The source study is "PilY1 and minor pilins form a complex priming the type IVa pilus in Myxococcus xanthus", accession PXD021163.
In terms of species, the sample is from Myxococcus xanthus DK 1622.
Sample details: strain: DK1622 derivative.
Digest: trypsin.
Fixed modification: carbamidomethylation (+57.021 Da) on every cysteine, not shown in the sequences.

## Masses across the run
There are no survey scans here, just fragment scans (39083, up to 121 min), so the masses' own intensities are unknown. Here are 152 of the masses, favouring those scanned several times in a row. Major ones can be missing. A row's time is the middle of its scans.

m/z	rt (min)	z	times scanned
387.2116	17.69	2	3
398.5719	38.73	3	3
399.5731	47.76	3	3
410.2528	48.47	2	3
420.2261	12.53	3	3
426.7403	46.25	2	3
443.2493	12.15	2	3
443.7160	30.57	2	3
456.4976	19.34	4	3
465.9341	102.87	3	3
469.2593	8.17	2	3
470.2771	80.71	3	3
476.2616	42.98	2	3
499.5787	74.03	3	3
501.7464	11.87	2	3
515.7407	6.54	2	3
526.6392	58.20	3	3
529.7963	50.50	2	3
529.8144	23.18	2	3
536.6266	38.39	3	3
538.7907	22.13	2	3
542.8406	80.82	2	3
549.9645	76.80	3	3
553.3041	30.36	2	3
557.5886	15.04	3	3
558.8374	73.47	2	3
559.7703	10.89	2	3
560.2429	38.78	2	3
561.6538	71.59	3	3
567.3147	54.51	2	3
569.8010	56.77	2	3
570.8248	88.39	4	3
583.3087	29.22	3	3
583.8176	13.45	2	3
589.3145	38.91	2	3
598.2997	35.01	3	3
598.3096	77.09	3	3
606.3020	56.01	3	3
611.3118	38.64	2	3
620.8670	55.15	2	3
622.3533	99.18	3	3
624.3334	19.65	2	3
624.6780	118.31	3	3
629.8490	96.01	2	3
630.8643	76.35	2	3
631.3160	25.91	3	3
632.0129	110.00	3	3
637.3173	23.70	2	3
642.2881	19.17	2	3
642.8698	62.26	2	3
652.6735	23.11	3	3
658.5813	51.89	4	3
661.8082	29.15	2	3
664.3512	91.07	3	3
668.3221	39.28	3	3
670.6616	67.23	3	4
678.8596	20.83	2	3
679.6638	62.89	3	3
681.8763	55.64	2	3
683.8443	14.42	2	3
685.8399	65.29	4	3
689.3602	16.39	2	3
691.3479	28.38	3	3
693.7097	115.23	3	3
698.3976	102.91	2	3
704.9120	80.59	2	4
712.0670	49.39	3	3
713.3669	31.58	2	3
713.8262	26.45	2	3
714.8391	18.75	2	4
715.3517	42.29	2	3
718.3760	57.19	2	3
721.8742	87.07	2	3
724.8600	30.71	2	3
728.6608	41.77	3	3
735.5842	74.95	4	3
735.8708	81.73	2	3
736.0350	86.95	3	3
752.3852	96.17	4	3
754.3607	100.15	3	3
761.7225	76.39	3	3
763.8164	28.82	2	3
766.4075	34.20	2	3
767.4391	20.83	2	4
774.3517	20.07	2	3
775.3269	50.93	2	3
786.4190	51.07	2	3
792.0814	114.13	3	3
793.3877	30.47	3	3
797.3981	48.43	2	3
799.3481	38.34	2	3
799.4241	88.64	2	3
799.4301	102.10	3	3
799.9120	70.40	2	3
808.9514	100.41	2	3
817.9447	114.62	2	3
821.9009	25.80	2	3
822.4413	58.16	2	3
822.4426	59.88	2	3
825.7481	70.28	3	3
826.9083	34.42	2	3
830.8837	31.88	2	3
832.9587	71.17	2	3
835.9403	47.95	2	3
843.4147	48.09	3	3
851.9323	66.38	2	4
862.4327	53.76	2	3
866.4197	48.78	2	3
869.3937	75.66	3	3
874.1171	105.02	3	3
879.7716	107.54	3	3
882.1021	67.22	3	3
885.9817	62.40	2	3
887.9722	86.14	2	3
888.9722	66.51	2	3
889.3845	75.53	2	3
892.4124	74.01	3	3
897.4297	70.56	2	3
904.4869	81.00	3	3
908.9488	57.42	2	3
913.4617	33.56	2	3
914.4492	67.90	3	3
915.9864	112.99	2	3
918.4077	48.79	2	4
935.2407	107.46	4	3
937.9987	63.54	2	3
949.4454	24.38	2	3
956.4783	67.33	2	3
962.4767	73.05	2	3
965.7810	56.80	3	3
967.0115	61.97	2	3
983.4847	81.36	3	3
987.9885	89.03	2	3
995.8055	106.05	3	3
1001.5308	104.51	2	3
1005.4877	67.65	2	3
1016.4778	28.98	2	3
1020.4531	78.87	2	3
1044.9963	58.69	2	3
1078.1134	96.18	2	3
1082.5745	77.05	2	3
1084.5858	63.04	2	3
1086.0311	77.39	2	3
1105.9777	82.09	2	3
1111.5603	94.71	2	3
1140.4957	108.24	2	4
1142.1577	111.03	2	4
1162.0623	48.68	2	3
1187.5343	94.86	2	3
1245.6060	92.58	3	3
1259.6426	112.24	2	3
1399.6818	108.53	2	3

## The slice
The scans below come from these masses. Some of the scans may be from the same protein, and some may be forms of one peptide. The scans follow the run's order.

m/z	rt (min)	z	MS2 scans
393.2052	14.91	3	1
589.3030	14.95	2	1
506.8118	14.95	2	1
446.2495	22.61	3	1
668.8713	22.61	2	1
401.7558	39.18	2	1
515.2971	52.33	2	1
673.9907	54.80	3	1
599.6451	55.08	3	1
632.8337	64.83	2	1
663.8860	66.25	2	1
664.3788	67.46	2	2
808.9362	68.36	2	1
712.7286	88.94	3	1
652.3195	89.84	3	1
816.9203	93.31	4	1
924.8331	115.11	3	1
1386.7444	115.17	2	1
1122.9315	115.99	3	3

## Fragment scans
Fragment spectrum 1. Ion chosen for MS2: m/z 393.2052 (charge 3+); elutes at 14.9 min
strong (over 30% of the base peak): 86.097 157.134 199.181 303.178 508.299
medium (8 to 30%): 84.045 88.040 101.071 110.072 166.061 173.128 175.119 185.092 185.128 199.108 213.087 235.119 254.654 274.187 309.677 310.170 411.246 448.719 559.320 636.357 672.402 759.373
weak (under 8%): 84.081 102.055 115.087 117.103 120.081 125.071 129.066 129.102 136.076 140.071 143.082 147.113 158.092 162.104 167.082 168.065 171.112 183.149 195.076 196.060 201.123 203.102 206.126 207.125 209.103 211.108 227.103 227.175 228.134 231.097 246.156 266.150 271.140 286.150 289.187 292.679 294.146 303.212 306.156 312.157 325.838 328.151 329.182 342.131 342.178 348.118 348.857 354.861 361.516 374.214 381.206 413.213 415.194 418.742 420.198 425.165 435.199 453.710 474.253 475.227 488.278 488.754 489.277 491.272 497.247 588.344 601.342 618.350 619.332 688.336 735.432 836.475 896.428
Interpreted peaks:
| m/z | ion |
|---|---|
| 175.12 | y1 |
| 274.19 | y2 |
| 411.25 | y3 |
| 206.13 | y3(2+) |
| 508.30 | y4 |
| 254.65 | y4(2+) |
| 636.36 | y5 |
| 735.43 | y6 |
| 836.48 | y7 |
| 418.74 | y7(2+) |
| 354.86 | y9(3+) |
| 213.09 | b2 |
| 342.13 | b3 |
| 158.09 | y1-NH3 |
| 491.27 | y4-NH3 |
| 619.33 | y5-NH3 |
| 310.17 | y5-NH3(2+) |
| 474.25 | y8-H2O(2+) |
| 195.08 | b2-H2O |
| 425.17 | b4-H2O |
| 88.04 | a1 |
| 185.09 | a2 |
| 328.15 | int PET |
| 329.18 | int TVQ |
| 84.05 | Imm-E-H2O |
| 101.07 | Imm-Q |
| 102.06 | Imm-E |
| 110.07 | Imm-H |
Likeliest peptide: DPETVQPHVR [very high]

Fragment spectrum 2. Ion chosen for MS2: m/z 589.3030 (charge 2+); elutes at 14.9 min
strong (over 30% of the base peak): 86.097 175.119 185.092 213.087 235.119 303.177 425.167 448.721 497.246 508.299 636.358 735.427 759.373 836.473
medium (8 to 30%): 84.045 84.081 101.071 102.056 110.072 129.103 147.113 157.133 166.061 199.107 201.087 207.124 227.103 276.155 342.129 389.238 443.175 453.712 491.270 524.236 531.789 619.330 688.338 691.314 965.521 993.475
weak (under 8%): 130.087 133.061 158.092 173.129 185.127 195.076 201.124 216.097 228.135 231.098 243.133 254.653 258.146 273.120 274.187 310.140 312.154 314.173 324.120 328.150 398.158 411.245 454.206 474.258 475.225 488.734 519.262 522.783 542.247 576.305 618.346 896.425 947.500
Same neutral mass as scan 1, at another charge and at about the same time. Shared peaks include scan 1's b3, y1, y2, y3, y4, y5, y6 and y7.
Interpreted peaks:
| m/z | ion |
|---|---|
| 175.12 | y1 |
| 274.19 | y2 |
| 411.25 | y3 |
| 508.30 | y4 |
| 636.36 | y5 |
| 735.43 | y6 |
| 836.47 | y7 |
| 965.52 | y8 |
| 531.79 | y9(2+) |
| 213.09 | b2 |
| 342.13 | b3 |
| 443.18 | b4 |
| 542.25 | b5 |
| 158.09 | y1-NH3 |
| 491.27 | y4-NH3 |
| 619.33 | y5-NH3 |
| 947.50 | y8-H2O |
| 474.26 | y8-H2O(2+) |
| 522.78 | y9-H2O(2+) |
| 195.08 | b2-H2O |
| 324.12 | b3-H2O |
| 425.17 | b4-H2O |
| 524.24 | b5-H2O |
| 185.09 | a2 |
| 173.13 | int TV-CO |
| 199.11 | int PE-CO |
| 201.12 | int TV |
| 207.12 | int PH-CO |
| 227.10 | int PE |
| 228.14 | int VQ |
| 231.10 | int ET |
| 235.12 | int PH |
| 310.14 | int PET-H2O |
| 328.15 | int PET |
| 84.05 | Imm-E-H2O |
| 101.07 | Imm-Q |
| 102.06 | Imm-E |
| 110.07 | Imm-H |
Likeliest peptide: DPETVQPHVR [very high]

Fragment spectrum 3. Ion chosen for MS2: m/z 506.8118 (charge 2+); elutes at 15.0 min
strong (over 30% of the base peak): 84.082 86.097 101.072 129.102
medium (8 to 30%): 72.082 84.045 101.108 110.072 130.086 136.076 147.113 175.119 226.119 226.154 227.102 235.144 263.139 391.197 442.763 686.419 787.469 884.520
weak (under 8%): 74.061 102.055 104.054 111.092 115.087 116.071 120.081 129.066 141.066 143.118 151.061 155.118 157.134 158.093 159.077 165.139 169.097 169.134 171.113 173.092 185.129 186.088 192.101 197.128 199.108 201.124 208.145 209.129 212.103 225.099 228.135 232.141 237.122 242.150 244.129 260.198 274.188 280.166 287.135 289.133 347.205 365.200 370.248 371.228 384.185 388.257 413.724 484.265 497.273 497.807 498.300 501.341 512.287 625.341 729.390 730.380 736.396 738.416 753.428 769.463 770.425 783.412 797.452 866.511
Interpreted peaks:
| m/z | ion |
|---|---|
| 147.11 | y1 |
| 260.20 | y2 |
| 388.26 | y3 |
| 501.34 | y4 |
| 686.42 | y6 |
| 787.47 | y7 |
| 884.52 | y8 |
| 442.76 | y8(2+) |
| 226.15 | b2 |
| 512.29 | b5 |
| 753.43 | b7 |
| 866.51 | b8 |
| 129.10 | y1-H2O |
| 130.09 | y1-NH3 |
| 370.25 | y3-H2O |
| 371.23 | y3-NH3 |
| 769.46 | y7-H2O |
| 208.15 | b2-H2O |
| 209.13 | b2-NH3 |
| 736.40 | b7-NH3 |
| 101.11 | a1 |
| 497.81 | p-H2O(2+) |
| 498.30 | p-NH3(2+) |
| 287.14 | int TGQ |
| 497.27 | int PTGQL |
| 74.06 | Imm-T |
| 84.05 | Imm-Q-NH3 |
| 84.08 | Imm-K-NH3 |
| 86.10 | Imm-L/I |
| 101.07 | Imm-Q |
Likeliest peptide: KPTGQLQIK [very high]

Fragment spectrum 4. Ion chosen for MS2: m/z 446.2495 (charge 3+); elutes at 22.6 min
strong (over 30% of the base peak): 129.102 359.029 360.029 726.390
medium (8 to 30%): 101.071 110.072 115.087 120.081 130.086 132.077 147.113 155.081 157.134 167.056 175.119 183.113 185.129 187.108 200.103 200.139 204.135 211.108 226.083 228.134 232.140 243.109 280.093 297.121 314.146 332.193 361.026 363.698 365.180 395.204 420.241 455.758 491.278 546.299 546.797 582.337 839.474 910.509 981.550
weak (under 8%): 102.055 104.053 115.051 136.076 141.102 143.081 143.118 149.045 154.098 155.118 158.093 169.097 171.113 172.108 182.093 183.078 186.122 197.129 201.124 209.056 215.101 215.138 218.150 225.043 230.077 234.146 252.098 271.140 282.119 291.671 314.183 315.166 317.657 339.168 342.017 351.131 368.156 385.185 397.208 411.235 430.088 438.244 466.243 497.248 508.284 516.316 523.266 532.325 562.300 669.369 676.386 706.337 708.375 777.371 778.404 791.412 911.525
Interpreted peaks:
| m/z | ion |
|---|---|
| 147.11 | y1 |
| 204.14 | y2 |
| 332.19 | y3 |
| 582.34 | y5 |
| 291.67 | y5(2+) |
| 669.37 | y6 |
| 726.39 | y7 |
| 363.70 | y7(2+) |
| 839.47 | y8 |
| 420.24 | y8(2+) |
| 910.51 | y9 |
| 455.76 | y9(2+) |
| 981.55 | y10 |
| 491.28 | y10(2+) |
| 228.13 | b2 |
| 129.10 | y1-H2O |
| 130.09 | y1-NH3 |
| 186.12 | y2-H2O |
| 187.11 | y2-NH3 |
| 314.18 | y3-H2O |
| 315.17 | y3-NH3 |
| 708.38 | y7-H2O |
| 411.24 | y8-H2O(2+) |
| 546.30 | y11-H2O(2+) |
| 546.80 | y11-NH3(2+) |
| 211.11 | b2-NH3 |
| 339.17 | b3-NH3 |
| 200.14 | a2 |
| 271.14 | int QAA |
| 282.12 | int GSH |
| 314.15 | int NQA |
| 385.19 | int NQAA |
| 395.20 | int LGSH |
| 466.24 | int SHIQ |
| 101.07 | Imm-Q |
| 110.07 | Imm-H |
Likeliest peptide: LNQAALGSHIQGK [very high]

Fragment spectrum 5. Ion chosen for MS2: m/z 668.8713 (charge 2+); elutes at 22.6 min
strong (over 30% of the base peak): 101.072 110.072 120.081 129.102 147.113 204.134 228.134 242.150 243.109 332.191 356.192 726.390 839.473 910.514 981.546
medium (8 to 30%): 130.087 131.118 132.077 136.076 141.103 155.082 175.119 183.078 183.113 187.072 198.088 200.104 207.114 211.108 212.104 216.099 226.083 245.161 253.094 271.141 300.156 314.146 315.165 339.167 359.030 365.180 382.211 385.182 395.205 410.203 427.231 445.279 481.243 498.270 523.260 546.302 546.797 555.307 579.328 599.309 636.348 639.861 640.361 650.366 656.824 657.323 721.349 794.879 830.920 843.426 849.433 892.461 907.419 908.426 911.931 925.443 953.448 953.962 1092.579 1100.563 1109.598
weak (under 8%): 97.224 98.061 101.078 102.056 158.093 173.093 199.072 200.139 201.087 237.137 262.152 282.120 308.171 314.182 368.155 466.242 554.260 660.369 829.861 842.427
Same neutral mass as scan 4, in a different charge state and at about the same time. Shared peaks include that scan's b2, y1, y2, y3, y7, y8, y9 and y10.
Interpreted peaks:
| m/z | ion |
|---|---|
| 147.11 | y1 |
| 204.13 | y2 |
| 332.19 | y3 |
| 445.28 | y4 |
| 726.39 | y7 |
| 839.47 | y8 |
| 910.51 | y9 |
| 981.55 | y10 |
| 1109.60 | y11 |
| 555.31 | y11(2+) |
| 228.13 | b2 |
| 356.19 | b3 |
| 427.23 | b4 |
| 498.27 | b5 |
| 892.46 | b9 |
| 129.10 | y1-H2O |
| 130.09 | y1-NH3 |
| 314.18 | y3-H2O |
| 315.17 | y3-NH3 |
| 1092.58 | y11-NH3 |
| 546.30 | y11-H2O(2+) |
| 546.80 | y11-NH3(2+) |
| 211.11 | b2-NH3 |
| 339.17 | b3-NH3 |
| 410.20 | b4-NH3 |
| 481.24 | b5-NH3 |
| 650.37 | b7-H2O |
| 200.14 | a2 |
| 200.10 | int QA |
| 242.15 | int IQ |
| 243.11 | int NQ |
| 271.14 | int QAA |
| 282.12 | int GSH |
| 314.15 | int NQA |
| 385.18 | int NQAA |
| 395.21 | int LGSH |
| 466.24 | int SHIQ |
| 101.07 | Imm-Q |
| 110.07 | Imm-H |
Likeliest peptide: LNQAALGSHIQGK [very high]

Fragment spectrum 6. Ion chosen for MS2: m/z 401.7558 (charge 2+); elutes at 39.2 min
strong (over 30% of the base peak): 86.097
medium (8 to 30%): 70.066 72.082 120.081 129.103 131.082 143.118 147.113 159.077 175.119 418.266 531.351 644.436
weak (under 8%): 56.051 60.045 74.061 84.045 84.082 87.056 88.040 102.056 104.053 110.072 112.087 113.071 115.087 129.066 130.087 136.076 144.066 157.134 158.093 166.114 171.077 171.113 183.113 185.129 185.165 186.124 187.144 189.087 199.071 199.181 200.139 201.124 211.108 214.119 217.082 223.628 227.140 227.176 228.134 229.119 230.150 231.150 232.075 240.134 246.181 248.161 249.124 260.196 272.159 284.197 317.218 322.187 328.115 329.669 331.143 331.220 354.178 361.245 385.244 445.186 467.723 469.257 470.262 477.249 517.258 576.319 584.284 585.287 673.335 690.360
Interpreted peaks:
| m/z | ion |
|---|---|
| 147.11 | y1 |
| 248.16 | y2 |
| 361.25 | y3 |
| 418.27 | y4 |
| 531.35 | y5 |
| 644.44 | y6 |
| 159.08 | b2 |
| 272.16 | b3 |
| 385.24 | b4 |
| 129.10 | y1-H2O |
| 130.09 | y1-NH3 |
| 230.15 | y2-H2O |
| 201.12 | y4-NH3(2+) |
| 60.05 | a1 |
| 131.08 | a2 |
| 143.12 | int IG-CO |
| 157.13 | int AL-CO |
| 171.11 | int IG |
| 185.13 | int AL |
| 199.18 | int LI-CO |
| 227.18 | int LI |
| 284.20 | int LIG |
| 74.06 | Imm-T |
| 84.08 | Imm-K-NH3 |
| 86.10 | Imm-L/I |
Likeliest peptide: SALIGLTK [very high]

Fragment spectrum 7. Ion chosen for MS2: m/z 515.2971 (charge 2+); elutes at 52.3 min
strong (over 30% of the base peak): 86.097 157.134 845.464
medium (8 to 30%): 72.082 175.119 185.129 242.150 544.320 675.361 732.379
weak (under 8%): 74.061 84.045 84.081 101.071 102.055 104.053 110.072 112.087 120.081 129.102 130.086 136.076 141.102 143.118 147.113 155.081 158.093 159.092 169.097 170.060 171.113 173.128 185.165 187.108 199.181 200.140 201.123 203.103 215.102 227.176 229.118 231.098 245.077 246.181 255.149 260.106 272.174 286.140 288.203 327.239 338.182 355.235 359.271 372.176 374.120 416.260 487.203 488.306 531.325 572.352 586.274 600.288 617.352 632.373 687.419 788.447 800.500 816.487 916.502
Interpreted peaks:
| m/z | ion |
|---|---|
| 175.12 | y1 |
| 288.20 | y2 |
| 416.26 | y3 |
| 544.32 | y4 |
| 675.36 | y5 |
| 338.18 | y5(2+) |
| 788.45 | y6 |
| 845.46 | y7 |
| 916.50 | y8 |
| 185.13 | b2 |
| 242.15 | b3 |
| 355.24 | b4 |
| 158.09 | y1-NH3 |
| 157.13 | a2 |
| 327.24 | a4 |
| 143.12 | int GL-CO |
| 171.11 | int GL |
| 260.11 | int MQ |
| 84.05 | Imm-Q-NH3 |
| 86.10 | Imm-L/I |
| 101.07 | Imm-Q |
| 104.05 | Imm-M |
| 112.09 | Imm-R-NH3 |
Likeliest peptide: LAGLMQQLR [very high]

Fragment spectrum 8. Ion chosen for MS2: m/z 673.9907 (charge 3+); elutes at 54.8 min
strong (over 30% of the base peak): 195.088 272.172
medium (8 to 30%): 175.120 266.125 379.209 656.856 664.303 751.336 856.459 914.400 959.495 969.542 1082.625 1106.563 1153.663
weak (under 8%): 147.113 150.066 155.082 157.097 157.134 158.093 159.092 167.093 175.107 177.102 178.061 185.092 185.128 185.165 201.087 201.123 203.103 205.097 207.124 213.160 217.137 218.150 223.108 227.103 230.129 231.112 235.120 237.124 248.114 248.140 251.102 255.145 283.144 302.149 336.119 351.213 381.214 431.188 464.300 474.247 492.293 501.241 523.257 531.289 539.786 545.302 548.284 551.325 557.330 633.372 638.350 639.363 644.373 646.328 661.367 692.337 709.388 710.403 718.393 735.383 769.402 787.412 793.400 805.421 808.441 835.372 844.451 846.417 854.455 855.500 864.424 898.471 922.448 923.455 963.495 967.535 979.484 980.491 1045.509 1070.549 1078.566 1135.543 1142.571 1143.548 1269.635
Interpreted peaks:
| m/z | ion |
|---|---|
| 175.12 | y1 |
| 272.17 | y2 |
| 501.24 | y4 |
| 664.30 | y5 |
| 751.34 | y6 |
| 914.40 | y7 |
| 185.13 | b2 |
| 548.28 | b5 |
| 661.37 | b6 |
| 718.39 | b7 |
| 805.42 | b8 |
| 959.50 | b10 |
| 1106.56 | b11 |
| 1269.64 | b12 |
| 158.09 | y1-NH3 |
| 255.15 | y2-NH3 |
| 787.41 | b8-H2O |
| 157.13 | a2 |
| 633.37 | a6 |
| 1078.57 | a11 |
| 302.15 | int PGF |
Likeliest peptide: LAEPHLGSPGFYSYNDPR [very high]
Likely interfering peptide: GHAILFASGIYAK (2+), giving y1 147.11, b2 195.09, y2 218.15, b3 266.13, b4 379.21, y3 381.21, b5 492.29, y6 638.35, b6 639.36, y7 709.39, b7 710.40, b9 854.46, y8 856.46, b10 967.54, y9 969.54, y10 1082.63, y11 1153.66

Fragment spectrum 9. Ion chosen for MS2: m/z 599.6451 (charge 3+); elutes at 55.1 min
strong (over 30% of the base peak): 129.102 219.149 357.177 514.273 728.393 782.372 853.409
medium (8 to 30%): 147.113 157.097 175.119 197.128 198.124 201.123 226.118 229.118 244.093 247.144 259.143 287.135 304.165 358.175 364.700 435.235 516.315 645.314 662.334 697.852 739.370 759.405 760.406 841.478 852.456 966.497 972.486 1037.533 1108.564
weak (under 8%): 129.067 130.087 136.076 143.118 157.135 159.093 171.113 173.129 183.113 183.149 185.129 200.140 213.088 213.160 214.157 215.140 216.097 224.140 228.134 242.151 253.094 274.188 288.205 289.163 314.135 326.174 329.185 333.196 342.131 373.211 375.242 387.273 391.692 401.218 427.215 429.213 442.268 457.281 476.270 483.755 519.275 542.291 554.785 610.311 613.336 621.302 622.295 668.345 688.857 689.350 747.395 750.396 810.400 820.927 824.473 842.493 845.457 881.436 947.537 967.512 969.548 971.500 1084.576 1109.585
Interpreted peaks:
| m/z | ion |
|---|---|
| 175.12 | y1 |
| 289.16 | y3 |
| 514.27 | y5 |
| 645.31 | y6 |
| 782.37 | y7 |
| 391.69 | y7(2+) |
| 853.41 | y8 |
| 427.22 | y8(2+) |
| 966.50 | y9 |
| 483.76 | y9(2+) |
| 1037.53 | y10 |
| 519.28 | y10(2+) |
| 1108.56 | y11 |
| 554.79 | y11(2+) |
| 662.33 | y13(2+) |
| 697.85 | y14(2+) |
| 747.40 | y15(2+) |
| 820.93 | y16(2+) |
| 157.10 | b2 |
| 304.17 | b3 |
| 689.35 | b7 |
| 760.41 | b8 |
| 610.31 | y12-NH3(2+) |
| 688.86 | y14-H2O(2+) |
| 129.10 | a2 |
| 287.14 | int ASQ |
| 358.18 | int ASQA |
Likeliest peptide: GVFVASQAALAHMPQGGR [very high]
Likely interfering peptide: LDQLPDEVLR (2+), giving b2 229.12, y2 288.21, b3 357.18, y3 387.27, y4 516.32, y6 728.39, y7 841.48

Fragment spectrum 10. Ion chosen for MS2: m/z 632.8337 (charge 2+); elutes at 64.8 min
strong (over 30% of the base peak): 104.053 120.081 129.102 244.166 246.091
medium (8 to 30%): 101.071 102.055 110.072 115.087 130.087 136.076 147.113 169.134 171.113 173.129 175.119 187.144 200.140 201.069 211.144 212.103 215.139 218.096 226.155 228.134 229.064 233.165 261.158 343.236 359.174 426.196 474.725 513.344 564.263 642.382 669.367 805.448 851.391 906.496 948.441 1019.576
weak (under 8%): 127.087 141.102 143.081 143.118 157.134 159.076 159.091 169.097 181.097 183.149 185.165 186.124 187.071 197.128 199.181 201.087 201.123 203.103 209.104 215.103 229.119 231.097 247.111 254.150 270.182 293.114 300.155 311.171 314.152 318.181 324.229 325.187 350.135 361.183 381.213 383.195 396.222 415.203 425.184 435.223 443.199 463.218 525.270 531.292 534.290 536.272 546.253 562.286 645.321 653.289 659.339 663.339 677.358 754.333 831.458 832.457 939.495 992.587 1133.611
Interpreted peaks:
| m/z | ion |
|---|---|
| 147.11 | y1 |
| 244.17 | y2 |
| 343.24 | y3 |
| 513.34 | y5 |
| 642.38 | y6 |
| 805.45 | y7 |
| 906.50 | y8 |
| 1019.58 | y9 |
| 1133.61 | y10 |
| 246.09 | b2 |
| 359.17 | b3 |
| 129.10 | y1-H2O |
| 130.09 | y1-NH3 |
| 226.16 | y2-H2O |
| 229.06 | b2-NH3 |
| 443.20 | b4-NH3 |
| 218.10 | a2 |
| 143.12 | int GL-CO |
| 159.08 | int EG-CO |
| 169.13 | int VP-CO |
| 171.11 | int GL |
| 187.07 | int EG |
| 187.14 | int LT-CO |
| 197.13 | int VP |
| 200.14 | int NL-CO |
| 215.14 | int LT |
| 228.13 | int NL |
| 270.18 | int GLV |
| 293.11 | int YE |
| 300.16 | int EGL |
| 350.14 | int YEG |
| 463.22 | int YEGL |
| 102.06 | Imm-E |
| 104.05 | Imm-M |
| 136.08 | Imm-Y |
Likeliest peptide: MNLTYEGLVPK [very high]

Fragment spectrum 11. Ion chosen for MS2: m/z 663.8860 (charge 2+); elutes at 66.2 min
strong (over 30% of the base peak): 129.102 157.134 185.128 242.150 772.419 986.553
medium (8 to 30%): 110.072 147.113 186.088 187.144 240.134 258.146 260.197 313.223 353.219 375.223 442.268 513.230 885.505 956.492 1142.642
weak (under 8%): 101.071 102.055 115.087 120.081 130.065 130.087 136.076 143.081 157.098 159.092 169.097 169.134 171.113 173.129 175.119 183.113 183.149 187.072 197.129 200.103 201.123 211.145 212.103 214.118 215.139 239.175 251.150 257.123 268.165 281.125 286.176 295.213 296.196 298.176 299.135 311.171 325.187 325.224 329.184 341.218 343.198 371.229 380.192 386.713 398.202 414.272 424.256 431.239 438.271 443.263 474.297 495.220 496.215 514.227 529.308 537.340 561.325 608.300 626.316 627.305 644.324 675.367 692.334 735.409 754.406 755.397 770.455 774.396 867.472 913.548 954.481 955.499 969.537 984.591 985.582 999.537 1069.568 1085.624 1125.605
Interpreted peaks:
| m/z | ion |
|---|---|
| 147.11 | y1 |
| 260.20 | y2 |
| 375.22 | y3 |
| 474.30 | y4 |
| 561.33 | y5 |
| 675.37 | y6 |
| 772.42 | y7 |
| 386.71 | y7(2+) |
| 885.51 | y8 |
| 986.55 | y9 |
| 1085.62 | y10 |
| 1142.64 | y11 |
| 185.13 | b2 |
| 242.15 | b3 |
| 341.22 | b4 |
| 442.27 | b5 |
| 129.10 | y1-H2O |
| 130.09 | y1-NH3 |
| 329.18 | y6-H2O(2+) |
| 754.41 | y7-H2O |
| 755.40 | y7-NH3 |
| 1125.61 | y11-NH3 |
| 424.26 | b5-H2O |
| 537.34 | b6-H2O |
| 157.13 | a2 |
| 313.22 | a4 |
| 414.27 | a5 |
| 157.10 | int GV |
| 171.11 | int IG |
| 173.13 | int VT-CO |
| 183.11 | int VT-H2O |
| 183.15 | int LP-CO |
| 187.14 | int TL-CO |
| 197.13 | int TL-H2O |
| 201.12 | int VT |
| 211.15 | int LP |
| 212.10 | int PN |
| 215.14 | int TL |
| 240.13 | int GVT-H2O |
| 258.15 | int GVT |
| 281.13 | int PNS-H2O |
| 299.14 | int PNS |
| 325.19 | int LPN |
| 371.23 | int IGVT |
| 398.20 | int PNSV |
| 513.23 | int PNSVD |
| 626.32 | int PNSVDL |
Likeliest peptide: AIGVTLPNSVDLK [very high]

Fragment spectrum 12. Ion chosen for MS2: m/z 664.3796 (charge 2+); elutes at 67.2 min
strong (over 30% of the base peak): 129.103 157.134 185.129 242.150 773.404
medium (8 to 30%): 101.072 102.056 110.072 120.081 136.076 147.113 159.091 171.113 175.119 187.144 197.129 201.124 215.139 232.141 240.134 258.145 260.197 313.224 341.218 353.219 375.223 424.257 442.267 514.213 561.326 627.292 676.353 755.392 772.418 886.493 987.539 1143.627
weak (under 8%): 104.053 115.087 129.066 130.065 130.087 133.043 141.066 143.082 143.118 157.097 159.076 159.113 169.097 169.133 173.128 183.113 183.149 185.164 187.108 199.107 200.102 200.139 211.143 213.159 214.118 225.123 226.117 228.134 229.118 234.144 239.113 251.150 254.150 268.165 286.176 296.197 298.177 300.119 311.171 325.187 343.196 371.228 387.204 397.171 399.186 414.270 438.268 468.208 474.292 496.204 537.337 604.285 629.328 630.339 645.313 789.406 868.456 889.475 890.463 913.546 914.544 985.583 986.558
Against scan 11, the neutral mass is about 0.99 Da heavier. The peaks in common include that scan's b3, b4, b5, y1, y2, y3, y4 and y5. Moved by the same mass, divided by the ion's charge: that scan's y6 to 676.35, y7 to 773.40, y7(2+) to 387.20, y8 to 886.49, y9 to 987.54.
Interpreted peaks:
| m/z | ion |
|---|---|
| 147.11 | y1 |
| 260.20 | y2 |
| 375.22 | y3 |
| 474.29 | y4 |
| 561.33 | y5 |
| 676.35 | y6 |
| 773.40 | y7 |
| 387.20 | y7(2+) |
| 886.49 | y8 |
| 987.54 | y9 |
| 1143.63 | y11 |
| 185.13 | b2 |
| 242.15 | b3 |
| 341.22 | b4 |
| 442.27 | b5 |
| 129.10 | y1-H2O |
| 130.09 | y1-NH3 |
| 755.39 | y7-H2O |
| 424.26 | b5-H2O |
| 537.34 | b6-H2O |
| 157.13 | a2 |
| 313.22 | a4 |
| 414.27 | a5 |
| 143.12 | int IG-CO |
| 157.10 | int GV |
| 159.11 | int SV-CO |
| 169.10 | int SV-H2O |
| 171.11 | int IG |
| 173.13 | int VT-CO |
| 183.11 | int VT-H2O |
| 183.15 | int LP-CO |
| 187.11 | int SV |
| 187.14 | int TL-CO |
| 197.13 | int TL-H2O |
| 201.12 | int VT |
| 211.14 | int LP |
| 215.14 | int TL |
| 229.12 | int DL |
| 240.13 | int GVT-H2O |
| 258.15 | int GVT |
| 300.12 | int PN[+0.9840]S |
| 371.23 | int IGVT |
| 399.19 | int PN[+0.9840]SV |
| 514.21 | int PN[+0.9840]SVD |
Likeliest peptide: AIGVTLPN[+0.9840]SVDLK [very high]

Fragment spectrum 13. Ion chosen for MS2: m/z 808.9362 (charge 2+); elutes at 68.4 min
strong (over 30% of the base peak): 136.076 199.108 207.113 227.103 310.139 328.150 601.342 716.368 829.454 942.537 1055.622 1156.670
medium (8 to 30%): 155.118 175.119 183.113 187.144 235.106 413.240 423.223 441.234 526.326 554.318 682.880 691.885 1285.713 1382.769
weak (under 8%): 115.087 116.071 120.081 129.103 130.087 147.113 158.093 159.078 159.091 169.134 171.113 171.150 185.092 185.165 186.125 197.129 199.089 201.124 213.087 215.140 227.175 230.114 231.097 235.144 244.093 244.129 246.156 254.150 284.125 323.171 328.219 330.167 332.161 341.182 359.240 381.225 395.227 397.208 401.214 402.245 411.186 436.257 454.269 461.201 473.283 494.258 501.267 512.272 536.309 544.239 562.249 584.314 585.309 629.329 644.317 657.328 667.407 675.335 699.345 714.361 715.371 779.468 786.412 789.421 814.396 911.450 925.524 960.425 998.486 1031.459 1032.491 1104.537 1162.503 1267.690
Interpreted peaks:
| m/z | ion |
|---|---|
| 175.12 | y1 |
| 246.16 | y2 |
| 359.24 | y3 |
| 473.28 | y4 |
| 601.34 | y5 |
| 716.37 | y6 |
| 829.45 | y7 |
| 942.54 | y8 |
| 1055.62 | y9 |
| 1156.67 | y10 |
| 1285.71 | y11 |
| 1382.77 | y12 |
| 691.89 | y12(2+) |
| 235.11 | b2 |
| 332.16 | b3 |
| 461.20 | b4 |
| 562.25 | b5 |
| 675.34 | b6 |
| 158.09 | y1-NH3 |
| 584.31 | y5-NH3 |
| 699.35 | y6-NH3 |
| 1267.69 | y11-H2O |
| 682.88 | y12-H2O(2+) |
| 544.24 | b5-H2O |
| 657.33 | b6-H2O |
| 207.11 | a2 |
| 187.14 | int TI-CO |
| 197.13 | int TI-H2O |
| 199.11 | int PE-CO |
| 213.09 | int ET-H2O |
| 215.14 | int TI |
| 227.10 | int PE |
| 227.18 | int II |
| 231.10 | int ET |
| 244.09 | int DQ |
| 310.14 | int PET-H2O |
| 328.15 | int PET |
| 441.23 | int PETI |
| 554.32 | int PETII |
| 667.41 | int PETIII |
| 136.08 | Imm-Y |
Likeliest peptide: AYPETIIIDQNLAR [very high]

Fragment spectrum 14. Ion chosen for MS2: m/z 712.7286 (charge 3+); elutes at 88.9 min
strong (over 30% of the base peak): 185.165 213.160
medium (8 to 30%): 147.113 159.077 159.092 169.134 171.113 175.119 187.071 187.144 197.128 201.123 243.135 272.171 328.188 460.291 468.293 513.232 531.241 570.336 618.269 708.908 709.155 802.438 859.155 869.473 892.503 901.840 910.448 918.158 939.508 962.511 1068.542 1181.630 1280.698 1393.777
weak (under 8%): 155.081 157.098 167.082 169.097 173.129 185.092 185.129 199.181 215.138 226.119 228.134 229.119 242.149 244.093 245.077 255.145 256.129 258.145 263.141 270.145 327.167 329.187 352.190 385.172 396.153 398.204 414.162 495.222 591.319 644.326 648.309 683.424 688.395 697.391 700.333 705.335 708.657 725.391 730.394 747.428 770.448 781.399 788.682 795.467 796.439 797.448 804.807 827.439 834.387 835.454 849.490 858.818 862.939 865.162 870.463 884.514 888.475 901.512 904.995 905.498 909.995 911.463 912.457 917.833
Interpreted peaks:
| m/z | ion |
|---|---|
| 175.12 | y1 |
| 460.29 | y4 |
| 688.40 | y6 |
| 802.44 | y7 |
| 939.51 | y8 |
| 1068.54 | y9 |
| 1181.63 | y10 |
| 591.32 | y10(2+) |
| 1280.70 | y11 |
| 1393.78 | y12 |
| 697.39 | y12(2+) |
| 797.45 | y14(2+) |
| 869.47 | y16(2+) |
| 905.00 | y17(2+) |
| 962.51 | y18(2+) |
| 213.16 | b2 |
| 328.19 | b3 |
| 644.33 | b7 |
| 888.48 | b17(2+) |
| 725.39 | b8-H2O |
| 185.17 | a2 |
| 159.08 | int DA-CO |
| 173.13 | int TV-CO |
| 187.07 | int DA |
| 201.12 | int TV |
| 215.14 | int IE-CO |
| 228.13 | int NL |
| 229.12 | int LD |
| 243.14 | int IE |
| 244.09 | int DAG |
| 905.50 | y17(2+) iso1 |
Likeliest peptide: LVDAGSTVIVIEHNLDVVSR [very high]

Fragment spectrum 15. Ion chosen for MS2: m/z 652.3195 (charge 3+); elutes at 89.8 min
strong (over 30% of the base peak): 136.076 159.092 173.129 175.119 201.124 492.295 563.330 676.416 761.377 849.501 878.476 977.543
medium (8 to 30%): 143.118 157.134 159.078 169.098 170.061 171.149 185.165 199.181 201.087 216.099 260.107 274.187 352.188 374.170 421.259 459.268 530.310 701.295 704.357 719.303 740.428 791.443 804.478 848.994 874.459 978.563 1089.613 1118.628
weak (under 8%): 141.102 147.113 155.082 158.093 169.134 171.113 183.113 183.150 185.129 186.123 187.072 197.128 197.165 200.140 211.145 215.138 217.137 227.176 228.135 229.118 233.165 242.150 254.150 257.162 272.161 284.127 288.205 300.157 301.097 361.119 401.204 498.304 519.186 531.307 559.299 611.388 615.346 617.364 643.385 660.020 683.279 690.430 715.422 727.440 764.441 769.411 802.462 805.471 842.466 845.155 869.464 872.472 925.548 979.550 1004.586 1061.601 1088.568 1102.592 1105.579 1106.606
Interpreted peaks:
| m/z | ion |
|---|---|
| 175.12 | y1 |
| 274.19 | y2 |
| 421.26 | y3 |
| 492.30 | y4 |
| 563.33 | y5 |
| 676.42 | y6 |
| 791.44 | y7 |
| 878.48 | y8 |
| 977.54 | y9 |
| 201.12 | b2 |
| 272.16 | b3 |
| 401.20 | b4 |
| 719.30 | b7 |
| 158.09 | y1-NH3 |
| 257.16 | y2-NH3 |
| 1088.57 | y10-NH3 |
| 183.11 | b2-H2O |
| 254.15 | b3-H2O |
| 701.30 | b7-H2O |
| 173.13 | a2 |
| 157.13 | int IA-CO |
| 159.08 | int SA |
| 185.13 | int IA |
| 200.14 | int QV-CO |
| 201.09 | int AE |
| 228.14 | int QV |
| 229.12 | int DL |
| 260.11 | int MQ |
| 300.16 | int DLA |
| 361.12 | int AEC |
Likeliest peptide: SIAECSAMQVSDLAAFVR [very high]

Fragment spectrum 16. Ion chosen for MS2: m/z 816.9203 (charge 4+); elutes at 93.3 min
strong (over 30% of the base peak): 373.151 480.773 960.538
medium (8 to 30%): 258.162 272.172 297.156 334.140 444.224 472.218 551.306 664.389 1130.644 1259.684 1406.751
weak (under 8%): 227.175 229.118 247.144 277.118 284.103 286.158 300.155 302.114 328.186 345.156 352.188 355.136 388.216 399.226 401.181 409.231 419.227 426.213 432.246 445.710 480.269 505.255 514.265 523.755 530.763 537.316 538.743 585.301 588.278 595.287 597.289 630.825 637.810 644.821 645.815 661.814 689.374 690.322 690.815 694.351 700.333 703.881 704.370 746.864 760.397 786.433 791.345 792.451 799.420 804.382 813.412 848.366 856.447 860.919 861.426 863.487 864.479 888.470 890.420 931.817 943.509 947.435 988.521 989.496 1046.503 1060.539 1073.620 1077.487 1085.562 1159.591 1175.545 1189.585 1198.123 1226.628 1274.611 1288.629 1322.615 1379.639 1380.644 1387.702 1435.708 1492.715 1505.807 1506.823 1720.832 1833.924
Interpreted peaks:
| m/z | ion |
|---|---|
| 272.17 | y2 |
| 409.23 | y3 |
| 480.27 | y4 |
| 551.31 | y5 |
| 664.39 | y6 |
| 792.45 | y7 |
| 863.49 | y8 |
| 432.25 | y8(2+) |
| 960.54 | y9 |
| 480.77 | y9(2+) |
| 1073.62 | y10 |
| 537.32 | y10(2+) |
| 1130.64 | y11 |
| 1259.68 | y12 |
| 1406.75 | y13 |
| 703.88 | y13(2+) |
| 1505.81 | y14 |
| 988.52 | y19(2+) |
| 1085.56 | y21(2+) |
| 1198.12 | y24(2+) |
| 1226.63 | y25(2+) |
| 931.82 | y28(3+) |
| 373.15 | b3 |
| 472.22 | b4 |
| 585.30 | b5 |
| 700.33 | b6 |
| 813.41 | b7 |
| 388.22 | y7-NH3(2+) |
| 943.51 | y9-NH3 |
| 355.14 | b3-H2O |
| 345.16 | a3 |
| 444.22 | a4 |
| 229.12 | int ID |
| 247.14 | int VF |
| 258.16 | int WV-CO |
| 277.12 | int FE |
| 286.16 | int WV |
| 297.16 | int PAQ |
| 300.16 | int EGL |
| 302.11 | int DW |
| 328.19 | int VID |
| 334.14 | int FEG |
| 399.23 | int IDLG |
| 401.18 | int DWV |
| 514.27 | int DWVI |
| 1506.82 | y14 iso1 |
Likeliest peptide: ADWVIDLGPGAGHEGGQVVFEGLPAQLAAHPR [very high]

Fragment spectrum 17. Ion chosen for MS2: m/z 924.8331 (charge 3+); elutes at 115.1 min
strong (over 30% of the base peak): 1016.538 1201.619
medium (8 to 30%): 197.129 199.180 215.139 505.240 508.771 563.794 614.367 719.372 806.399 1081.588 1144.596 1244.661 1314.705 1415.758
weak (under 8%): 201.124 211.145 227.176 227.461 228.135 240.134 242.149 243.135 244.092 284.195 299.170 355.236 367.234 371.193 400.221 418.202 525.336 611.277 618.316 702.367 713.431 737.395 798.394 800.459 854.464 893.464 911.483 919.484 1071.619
Interpreted peaks:
| m/z | ion |
|---|---|
| 418.20 | y4 |
| 505.24 | y5 |
| 618.32 | y6 |
| 719.37 | y7 |
| 806.40 | y8 |
| 919.48 | y9 |
| 1016.54 | y10 |
| 508.77 | y10(2+) |
| 1144.60 | y11 |
| 1201.62 | y12 |
| 1314.71 | y13 |
| 1415.76 | y14 |
| 227.18 | b2 |
| 355.24 | b3 |
| 525.34 | b5 |
| 854.46 | b8 |
| 911.48 | b9 |
| 1081.59 | b11 |
| 1244.66 | b12 |
| 563.79 | y11-H2O(2+) |
| 737.40 | b7-H2O |
| 893.46 | b9-H2O |
| 199.18 | a2 |
| 197.13 | int LT-H2O |
| 201.12 | int LS |
| 211.15 | int PL |
| 215.14 | int LT |
| 228.14 | int GLG |
| 242.15 | int LQ |
| 244.09 | int GGE |
| 299.17 | int LQG |
| 400.22 | int TLGQ |
Likeliest peptide: ILQGLDDVGLGYLTLGQPLSTLSGGER [very high]

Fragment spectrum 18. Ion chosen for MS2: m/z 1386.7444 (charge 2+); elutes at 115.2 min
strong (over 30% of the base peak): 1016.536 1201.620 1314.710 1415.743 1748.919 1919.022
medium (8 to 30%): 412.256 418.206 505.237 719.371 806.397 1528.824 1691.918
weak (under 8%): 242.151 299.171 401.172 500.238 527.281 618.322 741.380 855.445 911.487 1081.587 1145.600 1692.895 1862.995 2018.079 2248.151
Same neutral mass as scan 17, in a different charge state and at about the same time. Shared peaks include that scan's y5, y6, y7, y8, y10, y12, y13 and y14.
Interpreted peaks:
| m/z | ion |
|---|---|
| 418.21 | y4 |
| 505.24 | y5 |
| 618.32 | y6 |
| 719.37 | y7 |
| 806.40 | y8 |
| 1016.54 | y10 |
| 1201.62 | y12 |
| 1314.71 | y13 |
| 1415.74 | y14 |
| 1528.82 | y15 |
| 1691.92 | y16 |
| 1748.92 | y17 |
| 1919.02 | y19 |
| 2018.08 | y20 |
| 2248.15 | y22 |
| 412.26 | b4 |
| 911.49 | b9 |
| 1081.59 | b11 |
| 401.17 | y4-NH3 |
| 242.15 | int LQ |
| 299.17 | int LQG |
Likeliest peptide: ILQGLDDVGLGYLTLGQPLSTLSGGER [very high]

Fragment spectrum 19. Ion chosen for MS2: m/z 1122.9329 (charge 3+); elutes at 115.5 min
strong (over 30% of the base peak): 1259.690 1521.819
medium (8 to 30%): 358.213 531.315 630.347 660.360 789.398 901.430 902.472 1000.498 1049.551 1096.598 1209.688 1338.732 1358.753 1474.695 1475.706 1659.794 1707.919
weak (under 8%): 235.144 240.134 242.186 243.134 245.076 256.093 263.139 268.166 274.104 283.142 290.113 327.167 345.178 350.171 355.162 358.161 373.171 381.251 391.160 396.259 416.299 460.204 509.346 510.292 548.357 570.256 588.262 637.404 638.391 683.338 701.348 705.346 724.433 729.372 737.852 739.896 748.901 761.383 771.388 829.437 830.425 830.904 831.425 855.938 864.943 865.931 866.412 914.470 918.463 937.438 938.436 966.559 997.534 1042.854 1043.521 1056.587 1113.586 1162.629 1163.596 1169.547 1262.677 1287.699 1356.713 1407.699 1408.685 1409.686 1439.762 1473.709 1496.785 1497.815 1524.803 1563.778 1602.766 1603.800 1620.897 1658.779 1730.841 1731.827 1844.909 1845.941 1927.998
Interpreted peaks:
| m/z | ion |
|---|---|
| 531.32 | y5 |
| 660.36 | y6 |
| 789.40 | y7 |
| 902.47 | y8 |
| 1049.55 | y9 |
| 1162.63 | y10 |
| 1259.69 | y11 |
| 630.35 | y11(2+) |
| 1358.75 | y12 |
| 1521.82 | y13 |
| 1620.90 | y14 |
| 1707.92 | y15 |
| 1928.00 | y17 |
| 1497.82 | y28(2+) |
| 274.10 | b3 |
| 373.17 | b4 |
| 460.20 | b5 |
| 588.26 | b7 |
| 701.35 | b8 |
| 829.44 | b9 |
| 997.53 | b11 |
| 1096.60 | b12 |
| 1209.69 | b13 |
| 1338.73 | b14 |
| 1439.76 | b15 |
| 1496.79 | b16 |
| 748.90 | b16(2+) |
| 830.43 | b17(2+) |
| 1845.94 | b19 |
| 242.19 | y2-H2O |
| 771.39 | y7-H2O |
| 256.09 | b3-H2O |
| 355.16 | b4-H2O |
| 570.26 | b7-H2O |
| 683.34 | b8-H2O |
| 739.90 | b16-H2O(2+) |
| 864.94 | b18-H2O(2+) |
| 914.47 | b19-H2O(2+) |
| 345.18 | a4 |
| 235.14 | int VY-CO |
| 243.13 | int LE |
| 263.14 | int VY |
| 268.17 | int PAV |
| 350.17 | int YSV |
| 358.21 | int PLF |
| 381.25 | int PAVL |
| 396.26 | int KPAV |
| 510.29 | int PAVLE |
Likeliest peptide: GDTVSGALKPAVLETGYSVYVPLFIEEGDVLK [very high]

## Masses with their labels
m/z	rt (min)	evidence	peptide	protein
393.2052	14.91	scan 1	DPETVQPHVR	snorO
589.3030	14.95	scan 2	DPETVQPHVR	snorO
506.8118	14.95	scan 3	KPTGQLQIK	snorO
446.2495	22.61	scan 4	LNQAALGSHIQGK	snorO
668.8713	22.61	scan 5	LNQAALGSHIQGK	snorO
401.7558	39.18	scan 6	SALIGLTK	socA
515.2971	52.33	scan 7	LAGLMQQLR	snorO
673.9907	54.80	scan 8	LAEPHLGSPGFYSYNDPR	snorO
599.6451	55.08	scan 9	GVFVASQAALAHMPQGGR	socA
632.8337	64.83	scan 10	MNLTYEGLVPK	snorO
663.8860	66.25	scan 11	AIGVTLPNSVDLK	efp
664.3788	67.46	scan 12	AIGVTLPN[+0.9840]SVDLK	efp
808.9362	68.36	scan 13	AYPETIIIDQNLAR	snorO
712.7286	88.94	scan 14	LVDAGSTVIVIEHNLDVVSR	snorO
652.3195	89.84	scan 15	SIAECSAMQVSDLAAFVR	snorO
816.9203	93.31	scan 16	ADWVIDLGPGAGHEGGQVVFEGLPAQLAAHPR	snorO
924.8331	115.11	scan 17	ILQGLDDVGLGYLTLGQPLSTLSGGER	snorO
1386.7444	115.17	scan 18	ILQGLDDVGLGYLTLGQPLSTLSGGER	snorO
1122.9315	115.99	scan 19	GDTVSGALKPAVLETGYSVYVPLFIEEGDVLK	efp

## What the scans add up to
- Scans 1, 2, 3, 4, 5, 7, 8, 10, 13, 14, 15, 16, 17 and 18: 11 peptides of UvrABC system protein A (snorO, Q1D8L1). These scans cover residues 116-133, 217-227, 236-245, 265-295, 373-381, 449-457, 498-511, 619-645 and 685-736 of its 749 residues.
- Scans 6 and 9: 2 peptides of SocA oxidoreductase, short chain dehydrogenase/reductase family (socA, Q1D1W3). These scans cover residues 120-137 and 162-169 of its 248 residues.
- Scans 11, 12 and 19: 2 peptides of Elongation factor P (efp, Q1D0B7). These scans cover residues 123-135 and 145-176 of its 192 residues.